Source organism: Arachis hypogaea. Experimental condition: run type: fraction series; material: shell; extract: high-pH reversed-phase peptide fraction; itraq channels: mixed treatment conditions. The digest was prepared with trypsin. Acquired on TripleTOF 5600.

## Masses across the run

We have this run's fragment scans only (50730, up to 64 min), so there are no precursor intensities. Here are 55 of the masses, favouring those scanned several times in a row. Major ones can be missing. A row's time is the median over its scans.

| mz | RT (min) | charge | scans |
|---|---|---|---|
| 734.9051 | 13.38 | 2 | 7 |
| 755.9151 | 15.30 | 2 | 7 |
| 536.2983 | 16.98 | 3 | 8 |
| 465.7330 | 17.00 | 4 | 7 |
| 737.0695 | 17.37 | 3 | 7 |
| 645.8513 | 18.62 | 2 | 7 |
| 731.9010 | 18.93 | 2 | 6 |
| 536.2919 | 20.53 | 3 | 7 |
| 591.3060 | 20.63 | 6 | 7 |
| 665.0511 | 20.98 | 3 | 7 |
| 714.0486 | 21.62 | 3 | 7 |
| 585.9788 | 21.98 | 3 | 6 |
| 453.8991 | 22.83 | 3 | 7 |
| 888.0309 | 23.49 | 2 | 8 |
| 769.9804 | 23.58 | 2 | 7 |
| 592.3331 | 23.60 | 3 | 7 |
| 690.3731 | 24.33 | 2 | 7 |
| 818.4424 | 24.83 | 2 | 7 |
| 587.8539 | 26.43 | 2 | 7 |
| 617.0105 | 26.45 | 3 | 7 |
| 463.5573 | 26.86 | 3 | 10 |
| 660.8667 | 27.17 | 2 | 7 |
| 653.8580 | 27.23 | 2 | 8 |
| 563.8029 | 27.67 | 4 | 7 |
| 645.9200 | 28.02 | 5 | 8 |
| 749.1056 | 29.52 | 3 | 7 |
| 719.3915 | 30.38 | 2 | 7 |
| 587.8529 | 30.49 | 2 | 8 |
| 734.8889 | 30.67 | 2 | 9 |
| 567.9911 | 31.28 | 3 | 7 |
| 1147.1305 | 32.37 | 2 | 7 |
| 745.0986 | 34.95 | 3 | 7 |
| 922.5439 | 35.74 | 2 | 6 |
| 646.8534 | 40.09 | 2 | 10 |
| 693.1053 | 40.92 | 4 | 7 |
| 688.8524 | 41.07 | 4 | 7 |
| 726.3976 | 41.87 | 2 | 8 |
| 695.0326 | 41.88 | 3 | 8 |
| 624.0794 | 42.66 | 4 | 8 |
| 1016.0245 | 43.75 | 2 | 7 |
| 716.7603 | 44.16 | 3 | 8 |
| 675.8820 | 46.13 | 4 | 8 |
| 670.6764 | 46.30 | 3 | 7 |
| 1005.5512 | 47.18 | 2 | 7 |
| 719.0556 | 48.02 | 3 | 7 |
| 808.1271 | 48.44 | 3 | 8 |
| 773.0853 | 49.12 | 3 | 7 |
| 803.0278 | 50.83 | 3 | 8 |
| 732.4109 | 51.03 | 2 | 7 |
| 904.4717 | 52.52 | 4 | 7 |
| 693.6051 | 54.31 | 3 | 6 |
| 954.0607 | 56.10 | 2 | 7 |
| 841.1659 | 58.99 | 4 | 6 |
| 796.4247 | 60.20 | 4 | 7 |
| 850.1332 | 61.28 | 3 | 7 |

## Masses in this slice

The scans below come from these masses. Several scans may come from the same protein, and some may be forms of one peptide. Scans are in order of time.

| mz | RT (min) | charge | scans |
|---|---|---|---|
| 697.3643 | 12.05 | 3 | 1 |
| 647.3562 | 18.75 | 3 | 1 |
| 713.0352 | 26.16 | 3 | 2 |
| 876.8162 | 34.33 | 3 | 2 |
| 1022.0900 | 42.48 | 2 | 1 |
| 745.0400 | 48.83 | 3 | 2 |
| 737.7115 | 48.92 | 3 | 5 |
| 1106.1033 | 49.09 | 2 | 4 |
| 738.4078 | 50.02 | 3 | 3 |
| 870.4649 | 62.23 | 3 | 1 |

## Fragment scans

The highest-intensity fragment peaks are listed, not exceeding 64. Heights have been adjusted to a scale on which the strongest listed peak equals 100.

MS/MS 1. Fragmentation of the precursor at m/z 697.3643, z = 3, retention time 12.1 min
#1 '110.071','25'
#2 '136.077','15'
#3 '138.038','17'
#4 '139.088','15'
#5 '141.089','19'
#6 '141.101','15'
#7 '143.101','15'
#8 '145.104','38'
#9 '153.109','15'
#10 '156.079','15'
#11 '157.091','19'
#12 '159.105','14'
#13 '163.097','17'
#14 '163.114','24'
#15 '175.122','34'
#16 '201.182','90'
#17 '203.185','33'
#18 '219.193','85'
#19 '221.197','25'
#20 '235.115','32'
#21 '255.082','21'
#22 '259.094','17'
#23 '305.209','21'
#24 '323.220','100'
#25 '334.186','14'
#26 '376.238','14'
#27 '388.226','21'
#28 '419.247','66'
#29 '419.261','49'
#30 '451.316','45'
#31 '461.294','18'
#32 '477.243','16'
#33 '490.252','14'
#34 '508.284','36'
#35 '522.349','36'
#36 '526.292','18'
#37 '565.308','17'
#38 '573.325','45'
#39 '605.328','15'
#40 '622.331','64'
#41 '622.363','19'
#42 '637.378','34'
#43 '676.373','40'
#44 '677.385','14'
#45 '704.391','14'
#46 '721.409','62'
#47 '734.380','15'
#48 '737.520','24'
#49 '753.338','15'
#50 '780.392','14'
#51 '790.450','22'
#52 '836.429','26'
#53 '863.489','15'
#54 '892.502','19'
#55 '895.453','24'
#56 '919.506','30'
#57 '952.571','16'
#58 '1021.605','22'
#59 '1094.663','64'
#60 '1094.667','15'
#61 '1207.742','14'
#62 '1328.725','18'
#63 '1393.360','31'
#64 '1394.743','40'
Matched peaks: 451.316 -> y1+ +K[iTRAQ8plex] | 522.349 -> y2+ +A | 637.378 -> y3+ +D | 919.506 -> y7+ | 836.429 -> y14++ | 419.247 -> b1+ +[iTRAQ8plex]-N | 573.325 -> b3+ +PG | 305.209 -> whole tag
Candidate: [iTRAQ8plex]-NPGPPQFEGPGADAK[iTRAQ8plex] (0.85)
From: Pyrophosphate--fructose 6-phosphate 1-phosphotransferase subunit alpha (PFP-ALPHA, A0A445B0R4)

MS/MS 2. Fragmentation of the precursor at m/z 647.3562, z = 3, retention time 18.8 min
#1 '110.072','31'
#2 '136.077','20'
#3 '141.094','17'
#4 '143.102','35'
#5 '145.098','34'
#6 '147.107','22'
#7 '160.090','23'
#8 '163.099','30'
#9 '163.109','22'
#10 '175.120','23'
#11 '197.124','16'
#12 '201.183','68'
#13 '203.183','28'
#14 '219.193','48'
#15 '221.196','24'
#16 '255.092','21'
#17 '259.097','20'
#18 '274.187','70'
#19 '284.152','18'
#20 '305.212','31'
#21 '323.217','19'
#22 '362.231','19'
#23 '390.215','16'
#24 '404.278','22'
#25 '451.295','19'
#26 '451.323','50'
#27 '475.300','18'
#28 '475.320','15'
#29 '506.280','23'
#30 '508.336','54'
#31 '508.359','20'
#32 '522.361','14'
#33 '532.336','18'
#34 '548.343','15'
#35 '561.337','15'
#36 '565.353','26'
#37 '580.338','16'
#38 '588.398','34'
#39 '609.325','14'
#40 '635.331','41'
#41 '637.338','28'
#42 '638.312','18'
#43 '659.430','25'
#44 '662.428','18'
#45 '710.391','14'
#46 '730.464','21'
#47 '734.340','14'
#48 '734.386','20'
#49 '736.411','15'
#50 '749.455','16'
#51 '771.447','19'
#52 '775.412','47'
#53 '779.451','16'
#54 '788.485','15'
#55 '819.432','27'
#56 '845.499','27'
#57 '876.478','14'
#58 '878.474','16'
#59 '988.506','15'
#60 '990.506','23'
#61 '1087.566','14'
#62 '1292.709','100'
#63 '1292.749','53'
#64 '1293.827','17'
Matched peaks: 175.120 -> y1+ +R | 390.215 -> y4+ +TGG | 775.412 -> y8+ | 876.478 -> y9+ +T | 990.506 -> y10+ +N | 362.231 -> b1+ +[iTRAQ8plex]-G | 506.280 -> b3+ +SG | 637.338 -> b4+ +M | 736.411 -> b5+ +V | 819.432 -> b6-H2O+
Candidate: [iTRAQ8plex]-GSGMVTLNTSAINTGGR (0.90)
From: Pre-mRNA-processing protein 40C (Ahy_B02g060886, A0A445AJH1)

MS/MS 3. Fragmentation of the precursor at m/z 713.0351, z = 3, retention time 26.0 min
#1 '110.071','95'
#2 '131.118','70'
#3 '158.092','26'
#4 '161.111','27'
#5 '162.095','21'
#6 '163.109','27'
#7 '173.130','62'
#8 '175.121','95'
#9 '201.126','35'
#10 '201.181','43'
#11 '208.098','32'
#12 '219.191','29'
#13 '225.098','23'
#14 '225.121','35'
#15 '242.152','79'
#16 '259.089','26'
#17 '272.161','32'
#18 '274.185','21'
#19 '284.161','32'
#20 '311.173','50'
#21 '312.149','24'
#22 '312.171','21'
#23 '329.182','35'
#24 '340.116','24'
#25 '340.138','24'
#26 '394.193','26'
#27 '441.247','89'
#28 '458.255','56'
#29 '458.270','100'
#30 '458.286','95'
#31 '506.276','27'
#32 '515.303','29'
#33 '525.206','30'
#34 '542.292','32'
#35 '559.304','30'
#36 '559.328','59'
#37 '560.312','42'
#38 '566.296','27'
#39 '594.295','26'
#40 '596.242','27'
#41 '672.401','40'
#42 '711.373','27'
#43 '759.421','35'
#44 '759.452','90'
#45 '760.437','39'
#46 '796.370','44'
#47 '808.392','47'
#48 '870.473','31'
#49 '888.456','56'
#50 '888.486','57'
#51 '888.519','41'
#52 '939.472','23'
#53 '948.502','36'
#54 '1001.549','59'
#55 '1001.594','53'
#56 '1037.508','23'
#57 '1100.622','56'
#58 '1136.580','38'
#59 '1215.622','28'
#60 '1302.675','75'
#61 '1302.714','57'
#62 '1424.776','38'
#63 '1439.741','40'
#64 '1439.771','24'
Matched peaks: 175.121 -> y1+ +R | 274.185 -> y2+ +V | 458.270 -> y4+ +PS | 559.328 -> y5+ +T | 672.401 -> y6+ +L | 759.421 -> y7+ +S | 888.486 -> y8+ +E | 1001.549 -> y9+ +L | 1100.622 -> y10+ +V | 1302.675 -> y12+ +SD | 1439.741 -> y13+ +H | 948.502 -> y18++ | 242.152 -> b2+ +IQ | 329.182 -> b3+ +S | 1037.508 -> b10+ | 1136.580 -> b11+ +V | 158.092 -> y1-NH3+ | 441.247 -> y4-NH3+ | 542.292 -> y5-NH3+ | 870.473 -> y8-H2O+ | 711.373 -> y13-H2O++ | 939.472 -> y18-H2O++ | 225.121 -> b2-NH3+ | 311.173 -> b3-H2O+ | 312.149 -> b3-NH3+ | 225.098 -> HS internal | 272.161 -> SLA internal | 284.161 -> PSV internal | 110.071 -> H immonium
Candidate: IQSLAGQHSDVLESLTPSVR (0.99)
From: Nucleosome assembly protein (Ahy_A01g001634, A0A445EPA3)

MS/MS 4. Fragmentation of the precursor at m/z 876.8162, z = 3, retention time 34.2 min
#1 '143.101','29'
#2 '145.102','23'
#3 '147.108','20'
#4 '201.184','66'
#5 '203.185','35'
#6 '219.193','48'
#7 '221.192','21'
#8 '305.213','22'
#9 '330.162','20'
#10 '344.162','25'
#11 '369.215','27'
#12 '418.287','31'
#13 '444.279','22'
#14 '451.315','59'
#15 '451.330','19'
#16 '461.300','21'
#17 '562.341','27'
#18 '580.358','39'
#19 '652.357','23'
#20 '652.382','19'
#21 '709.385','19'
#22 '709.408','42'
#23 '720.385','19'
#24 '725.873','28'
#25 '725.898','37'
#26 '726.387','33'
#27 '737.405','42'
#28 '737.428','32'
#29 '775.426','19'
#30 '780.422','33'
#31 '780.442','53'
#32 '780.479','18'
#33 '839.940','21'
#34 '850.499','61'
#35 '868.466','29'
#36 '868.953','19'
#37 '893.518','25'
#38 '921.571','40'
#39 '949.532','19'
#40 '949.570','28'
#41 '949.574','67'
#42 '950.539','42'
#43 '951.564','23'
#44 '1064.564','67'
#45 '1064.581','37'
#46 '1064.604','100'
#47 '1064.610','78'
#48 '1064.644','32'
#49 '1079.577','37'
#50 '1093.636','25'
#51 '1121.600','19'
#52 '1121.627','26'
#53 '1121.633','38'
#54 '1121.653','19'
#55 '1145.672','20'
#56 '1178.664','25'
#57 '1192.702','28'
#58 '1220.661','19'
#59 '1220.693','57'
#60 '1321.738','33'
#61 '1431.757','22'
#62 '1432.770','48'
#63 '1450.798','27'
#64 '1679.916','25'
Matched peaks: 451.315 -> y1+ +K[iTRAQ8plex] | 580.358 -> y2+ +E | 709.408 -> y3+ +E | 780.442 -> y4+ +A | 893.518 -> y5+ +I | 950.539 -> y6+ +G | 1079.577 -> y7+ +E | 1178.664 -> y8+ +V | 737.428 -> b3+ +[iTRAQ8plex]-RFE | 369.215 -> b3++ | 850.499 -> b4+ +I | 949.574 -> b5+ +V | 1064.604 -> b6+ +N[Deamidated] | 1121.627 -> b7+ +G | 1220.693 -> b8+ +V | 1321.738 -> b9+ +T | 1450.798 -> b10+ +E | 725.898 -> b10++ | 775.426 -> b11++ +V | 839.940 -> b12++ +E | 868.466 -> b13++ +G | 562.341 -> y2-H2O+ | 720.385 -> b3-NH3+ | 652.357 -> b9-H2O++ | 1432.770 -> b10-H2O+ | 1093.636 -> a7+ | 1192.702 -> a8+ | 305.213 -> whole tag
Candidate: [iTRAQ8plex]-RFEIVN[Deamidated]GVTEVEGIAEEK[iTRAQ8plex] (0.99)
From: Nucleosome assembly protein (Ahy_A01g001634, A0A445EPA3)

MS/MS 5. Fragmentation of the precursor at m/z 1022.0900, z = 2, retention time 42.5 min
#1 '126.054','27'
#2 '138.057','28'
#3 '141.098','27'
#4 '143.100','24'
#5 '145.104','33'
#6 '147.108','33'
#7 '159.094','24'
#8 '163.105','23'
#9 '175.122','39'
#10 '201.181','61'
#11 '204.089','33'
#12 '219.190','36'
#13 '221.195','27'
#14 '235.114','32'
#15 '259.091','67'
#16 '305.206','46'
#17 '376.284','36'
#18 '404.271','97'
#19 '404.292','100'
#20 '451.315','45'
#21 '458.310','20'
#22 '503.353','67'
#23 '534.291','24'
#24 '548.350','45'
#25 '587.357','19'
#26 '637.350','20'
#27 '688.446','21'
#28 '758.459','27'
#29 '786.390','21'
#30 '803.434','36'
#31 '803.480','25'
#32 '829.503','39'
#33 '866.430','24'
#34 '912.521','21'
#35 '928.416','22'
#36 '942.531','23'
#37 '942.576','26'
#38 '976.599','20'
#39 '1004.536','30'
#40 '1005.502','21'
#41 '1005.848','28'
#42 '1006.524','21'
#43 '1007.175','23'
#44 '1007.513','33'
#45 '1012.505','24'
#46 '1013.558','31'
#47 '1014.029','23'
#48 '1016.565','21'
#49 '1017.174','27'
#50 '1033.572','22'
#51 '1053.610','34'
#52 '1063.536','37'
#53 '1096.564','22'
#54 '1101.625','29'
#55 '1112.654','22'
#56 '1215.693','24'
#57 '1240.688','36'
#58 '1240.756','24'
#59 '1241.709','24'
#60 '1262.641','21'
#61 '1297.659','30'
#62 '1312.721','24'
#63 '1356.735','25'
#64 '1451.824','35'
Matched peaks: 175.122 -> y1+ +R | 458.310 -> y4+ +AVL | 587.357 -> y5+ +E | 942.531 -> y9+ | 1112.654 -> y11+ +AV | 1240.688 -> y12+ +Q | 503.353 -> b2+ +[iTRAQ8plex]-VV | 688.446 -> b4+ +GQ | 1101.625 -> b8+ | 1215.693 -> b9+ +N | 376.284 -> a1+ | 1013.558 -> precursor-NH3++
Candidate: [iTRAQ8plex]-VVGQDQAVNAVAEAVLR (0.90)
From: Chaperone protein ClpB1 (Ahy_A01g000191, A0A445EJN5)

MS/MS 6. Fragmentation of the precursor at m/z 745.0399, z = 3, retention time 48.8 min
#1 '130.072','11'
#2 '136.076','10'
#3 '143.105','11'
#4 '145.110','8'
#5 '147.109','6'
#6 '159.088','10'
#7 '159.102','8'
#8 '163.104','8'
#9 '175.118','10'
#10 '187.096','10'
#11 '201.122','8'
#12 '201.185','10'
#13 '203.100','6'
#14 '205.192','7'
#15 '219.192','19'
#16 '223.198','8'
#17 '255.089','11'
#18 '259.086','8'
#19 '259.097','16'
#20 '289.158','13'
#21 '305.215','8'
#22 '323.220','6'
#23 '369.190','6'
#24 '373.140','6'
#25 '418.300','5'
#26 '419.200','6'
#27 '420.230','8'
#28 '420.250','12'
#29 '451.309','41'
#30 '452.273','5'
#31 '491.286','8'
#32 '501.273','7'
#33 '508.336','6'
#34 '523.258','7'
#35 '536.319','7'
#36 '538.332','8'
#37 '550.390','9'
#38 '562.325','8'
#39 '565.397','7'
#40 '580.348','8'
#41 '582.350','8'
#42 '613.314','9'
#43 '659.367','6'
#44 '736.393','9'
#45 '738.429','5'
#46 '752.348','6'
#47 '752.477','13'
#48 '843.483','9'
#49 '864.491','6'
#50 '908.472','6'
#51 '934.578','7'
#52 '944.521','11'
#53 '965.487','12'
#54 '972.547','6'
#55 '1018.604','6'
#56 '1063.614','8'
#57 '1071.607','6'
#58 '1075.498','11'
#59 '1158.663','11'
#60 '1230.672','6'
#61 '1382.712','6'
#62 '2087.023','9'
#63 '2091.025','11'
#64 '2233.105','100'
Matched peaks: 175.118 -> y1+ +R | 289.158 -> y2+ +N | 843.483 -> y7+ | 944.521 -> y8+ +T | 1158.663 -> y10+ +LT | 1382.712 -> y12+ +SD[Cation:Na] | 420.250 -> b1+ +[iTRAQ8plex]-D | 491.286 -> b2+ +A | 1075.498 -> b7+ | 305.215 -> whole tag
Candidate: [iTRAQ8plex]-DAFNVSDLTTALIQENR plus a sodium ion in place of a proton (+21.982 Da), site not determined (0.40)
From: Nucleosome assembly protein (Ahy_A01g001634, A0A445EPA3), if the peptide is right

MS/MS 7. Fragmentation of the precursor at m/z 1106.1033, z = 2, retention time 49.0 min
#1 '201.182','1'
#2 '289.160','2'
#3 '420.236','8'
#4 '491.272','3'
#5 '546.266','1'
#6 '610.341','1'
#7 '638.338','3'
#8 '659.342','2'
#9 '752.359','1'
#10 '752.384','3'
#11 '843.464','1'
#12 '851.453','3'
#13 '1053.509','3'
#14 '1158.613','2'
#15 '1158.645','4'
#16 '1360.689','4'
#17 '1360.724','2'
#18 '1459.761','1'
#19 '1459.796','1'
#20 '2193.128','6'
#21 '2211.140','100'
Matched peaks: 289.160 -> y2+ +NR | 546.266 -> y4+ +QE | 659.342 -> y5+ +I | 843.464 -> y7+ +AL | 1158.645 -> y10+ +LTT | 1360.689 -> y12+ +SD | 1459.761 -> y13+ +V | 420.236 -> b1+ +[iTRAQ8plex]-D | 491.272 -> b2+ +A | 638.338 -> b3+ +F | 752.384 -> b4+ +N | 851.453 -> b5+ +V | 1053.509 -> b7+ +SD | 610.341 -> a3+ | 2211.140 -> precursor+
Candidate: [iTRAQ8plex]-DAFNVSDLTTALIQENR (0.99)
From: Nucleosome assembly protein (Ahy_A01g001634, A0A445EPA3)

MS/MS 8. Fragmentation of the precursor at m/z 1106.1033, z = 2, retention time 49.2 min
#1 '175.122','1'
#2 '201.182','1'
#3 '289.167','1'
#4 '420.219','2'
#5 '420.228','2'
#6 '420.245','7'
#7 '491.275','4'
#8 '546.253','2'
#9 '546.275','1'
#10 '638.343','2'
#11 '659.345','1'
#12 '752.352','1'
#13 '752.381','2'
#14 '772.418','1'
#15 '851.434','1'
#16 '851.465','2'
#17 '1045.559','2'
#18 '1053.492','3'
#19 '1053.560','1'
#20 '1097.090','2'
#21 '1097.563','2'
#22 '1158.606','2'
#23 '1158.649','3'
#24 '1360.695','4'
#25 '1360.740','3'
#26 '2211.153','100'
Same precursor as scan 7 and at about the same time. The peaks in common include that scan's b3+, b4+, b5+, y2+, y4+, y5+, y10+ and y12+.
Matched peaks: 175.122 -> y1+ +R | 289.167 -> y2+ +N | 546.253 -> y4+ +QE | 659.345 -> y5+ +I | 772.418 -> y6+ +L | 1045.559 -> y9+ +TTA | 1158.649 -> y10+ +L | 1360.695 -> y12+ +SD | 420.245 -> b1+ +[iTRAQ8plex]-D | 491.275 -> b2+ +A | 638.343 -> b3+ +F | 752.381 -> b4+ +N | 851.465 -> b5+ +V | 1097.090 -> precursor-H2O++ | 1097.563 -> precursor-NH3++ | 2211.153 -> precursor+
Candidate: [iTRAQ8plex]-DAFNVSDLTTALIQENR (0.99)
From: Nucleosome assembly protein (Ahy_A01g001634, A0A445EPA3)

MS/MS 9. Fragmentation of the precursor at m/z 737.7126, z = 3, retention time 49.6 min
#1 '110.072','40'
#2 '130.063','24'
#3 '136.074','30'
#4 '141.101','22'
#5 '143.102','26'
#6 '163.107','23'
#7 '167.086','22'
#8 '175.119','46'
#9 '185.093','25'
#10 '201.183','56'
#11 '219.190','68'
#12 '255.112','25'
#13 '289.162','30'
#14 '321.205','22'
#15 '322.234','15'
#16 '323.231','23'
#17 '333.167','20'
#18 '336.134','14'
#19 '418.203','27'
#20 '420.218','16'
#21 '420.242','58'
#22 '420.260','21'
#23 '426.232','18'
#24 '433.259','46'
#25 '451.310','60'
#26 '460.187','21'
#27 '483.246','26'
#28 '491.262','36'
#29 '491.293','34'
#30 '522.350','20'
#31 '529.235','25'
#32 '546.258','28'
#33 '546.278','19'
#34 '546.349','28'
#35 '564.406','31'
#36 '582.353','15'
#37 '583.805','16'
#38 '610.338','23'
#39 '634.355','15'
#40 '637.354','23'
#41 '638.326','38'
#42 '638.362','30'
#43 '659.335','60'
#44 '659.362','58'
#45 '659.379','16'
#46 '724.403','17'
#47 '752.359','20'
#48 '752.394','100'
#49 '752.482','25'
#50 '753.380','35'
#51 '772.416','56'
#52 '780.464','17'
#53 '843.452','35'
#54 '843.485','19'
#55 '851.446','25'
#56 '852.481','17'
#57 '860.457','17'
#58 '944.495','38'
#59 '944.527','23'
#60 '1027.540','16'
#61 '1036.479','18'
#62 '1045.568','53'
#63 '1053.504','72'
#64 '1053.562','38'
The same neutral mass as scan 7, in a different charge state. Recurring here: that scan's b1+, b4+, b5+, b7+, y2+, y4+, y5+ and y7+.
Matched peaks: 175.119 -> y1+ +R | 289.162 -> y2+ +N | 418.203 -> y3+ +E | 546.258 -> y4+ +Q | 659.335 -> y5+ +I | 772.416 -> y6+ +L | 843.452 -> y7+ +A | 944.527 -> y8+ +T | 1045.568 -> y9+ +T | 637.354 -> y11++ +DL | 420.242 -> b1+ +[iTRAQ8plex]-D | 752.394 -> b4+ +AFN | 851.446 -> b5+ +V | 1053.504 -> b7+ +SD | 529.235 -> y4-NH3+ | 1027.540 -> y9-H2O+ | 1036.479 -> b7-NH3+ | 610.338 -> a3+
Candidate: [iTRAQ8plex]-DAFNVSDLTTALIQENR (0.99)
From: Nucleosome assembly protein (Ahy_A01g001634, A0A445EPA3)

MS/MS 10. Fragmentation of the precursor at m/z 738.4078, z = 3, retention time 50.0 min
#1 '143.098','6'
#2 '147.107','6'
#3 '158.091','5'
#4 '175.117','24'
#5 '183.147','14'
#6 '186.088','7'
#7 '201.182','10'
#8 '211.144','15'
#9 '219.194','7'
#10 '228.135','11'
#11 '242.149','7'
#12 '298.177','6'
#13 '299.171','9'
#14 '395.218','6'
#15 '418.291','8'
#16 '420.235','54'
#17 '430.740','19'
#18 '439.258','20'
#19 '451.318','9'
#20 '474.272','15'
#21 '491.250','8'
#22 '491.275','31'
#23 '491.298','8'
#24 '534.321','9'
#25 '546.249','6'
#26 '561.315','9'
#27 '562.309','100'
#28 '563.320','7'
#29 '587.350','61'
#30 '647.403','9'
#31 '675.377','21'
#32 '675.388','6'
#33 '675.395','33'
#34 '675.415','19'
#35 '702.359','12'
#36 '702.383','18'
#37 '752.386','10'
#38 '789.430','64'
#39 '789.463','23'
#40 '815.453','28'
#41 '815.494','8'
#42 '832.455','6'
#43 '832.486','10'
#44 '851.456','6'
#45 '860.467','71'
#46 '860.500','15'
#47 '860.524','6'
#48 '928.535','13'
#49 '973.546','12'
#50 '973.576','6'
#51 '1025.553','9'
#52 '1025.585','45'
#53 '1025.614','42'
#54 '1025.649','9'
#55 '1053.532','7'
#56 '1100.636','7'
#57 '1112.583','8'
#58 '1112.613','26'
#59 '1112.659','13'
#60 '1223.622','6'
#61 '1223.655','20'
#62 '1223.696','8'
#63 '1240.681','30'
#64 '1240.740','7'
Matched peaks: 175.117 -> y1+ +R | 474.272 -> y4+ +GIE | 587.350 -> y5+ +I | 702.383 -> y6+ +D | 815.453 -> y7+ +L | 928.535 -> y8+ +L | 1025.585 -> y9+ +P | 1112.613 -> y10+ +S | 1240.681 -> y11+ +Q | 420.235 -> b1+ +[iTRAQ8plex]-D | 491.275 -> b2+ +A | 562.309 -> b3+ +A | 675.395 -> b4+ +L | 789.430 -> b5+ +N | 860.467 -> b6+ +A | 973.576 -> b7+ +I | 158.091 -> y1-NH3+ | 1223.655 -> y11-NH3+ | 534.321 -> a3+ | 183.147 -> PL-CO internal | 211.144 -> PL internal | 242.149 -> IQ internal | 299.171 -> ALN internal
Candidate: [iTRAQ8plex]-DAALNAIQSPLLDIGIER (0.99)
From: Uncharacterized protein (Ahy_B06g083261, A0A444YPI8)

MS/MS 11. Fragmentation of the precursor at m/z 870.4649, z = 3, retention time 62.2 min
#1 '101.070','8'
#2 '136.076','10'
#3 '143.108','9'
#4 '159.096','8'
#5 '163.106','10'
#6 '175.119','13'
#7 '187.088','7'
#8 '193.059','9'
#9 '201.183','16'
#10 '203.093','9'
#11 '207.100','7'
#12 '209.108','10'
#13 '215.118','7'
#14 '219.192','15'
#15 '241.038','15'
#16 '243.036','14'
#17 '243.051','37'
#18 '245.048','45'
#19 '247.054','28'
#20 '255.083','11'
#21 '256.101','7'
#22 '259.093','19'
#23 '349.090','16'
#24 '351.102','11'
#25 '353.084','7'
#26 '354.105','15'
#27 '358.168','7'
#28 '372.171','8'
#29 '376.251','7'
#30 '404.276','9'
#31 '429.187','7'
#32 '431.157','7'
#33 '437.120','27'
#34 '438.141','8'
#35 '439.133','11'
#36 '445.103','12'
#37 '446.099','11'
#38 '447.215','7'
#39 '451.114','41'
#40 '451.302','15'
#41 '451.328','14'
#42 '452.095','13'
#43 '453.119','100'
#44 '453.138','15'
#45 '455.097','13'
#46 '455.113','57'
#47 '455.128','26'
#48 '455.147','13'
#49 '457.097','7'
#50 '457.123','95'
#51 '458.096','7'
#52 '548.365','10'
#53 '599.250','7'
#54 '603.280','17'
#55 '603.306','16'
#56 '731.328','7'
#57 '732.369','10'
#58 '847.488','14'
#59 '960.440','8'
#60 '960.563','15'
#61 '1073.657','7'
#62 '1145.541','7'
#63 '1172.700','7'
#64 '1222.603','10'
Matched peaks: 175.119 -> y1+ +R | 376.251 -> b1+ +[iTRAQ8plex]-A | 101.070 -> Q immonium | 136.076 -> Y immonium
Candidate: [iTRAQ8plex]-AYDLLRQNATSFLMDDIYR (0.30)
From: Pyrophosphate--fructose 6-phosphate 1-phosphotransferase subunit alpha (PFP-ALPHA, A0A445B0R4), if the peptide is right

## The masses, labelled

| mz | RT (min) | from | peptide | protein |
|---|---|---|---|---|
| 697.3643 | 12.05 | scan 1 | [iTRAQ8plex]-NPGPPQFEGPGADAK[iTRAQ8plex] | PFP-ALPHA |
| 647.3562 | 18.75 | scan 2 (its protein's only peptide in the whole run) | [iTRAQ8plex]-GSGMVTLNTSAINTGGR | Pre-mRNA-processing protein 40C (A0A445AJH1) (rests on one peptide) |
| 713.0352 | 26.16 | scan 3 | IQSLAGQHSDVLESLTPSVR | Nucleosome assembly protein (A0A445EPA3) |
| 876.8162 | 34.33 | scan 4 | [iTRAQ8plex]-RFEIVN[Deamidated]GVTEVEGIAEEK[iTRAQ8plex] | Nucleosome assembly protein (A0A445EPA3) |
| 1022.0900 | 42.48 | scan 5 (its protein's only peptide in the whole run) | [iTRAQ8plex]-VVGQDQAVNAVAEAVLR | Chaperone protein ClpB1 (A0A445EJN5) (rests on one peptide) |
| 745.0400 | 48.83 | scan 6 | [iTRAQ8plex]-DAFNVSDLTTALIQENR and a sodium ion in place of a proton (+21.982 Da), position not fixed by the fragments (only a guess) | Nucleosome assembly protein (A0A445EPA3), if the peptide is right |
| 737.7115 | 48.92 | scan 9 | [iTRAQ8plex]-DAFNVSDLTTALIQENR | Nucleosome assembly protein (A0A445EPA3) |
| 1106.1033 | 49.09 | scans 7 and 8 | [iTRAQ8plex]-DAFNVSDLTTALIQENR | Nucleosome assembly protein (A0A445EPA3) |
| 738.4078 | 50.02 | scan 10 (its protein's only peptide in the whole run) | [iTRAQ8plex]-DAALNAIQSPLLDIGIER | Uncharacterized protein (A0A444YPI8) (rests on one peptide) |
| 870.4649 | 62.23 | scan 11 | [iTRAQ8plex]-AYDLLRQNATSFLMDDIYR (only a guess) | PFP-ALPHA, if the peptide is right |

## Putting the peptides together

- Scans 3, 4, 7, 8 and 9: 3 peptides of Nucleosome assembly protein (Ahy_A01g001634, A0A445EPA3). These scans cover residues 6-22, 33-52 and 94-111 of its 357 residues. Scan 6 may belong here too.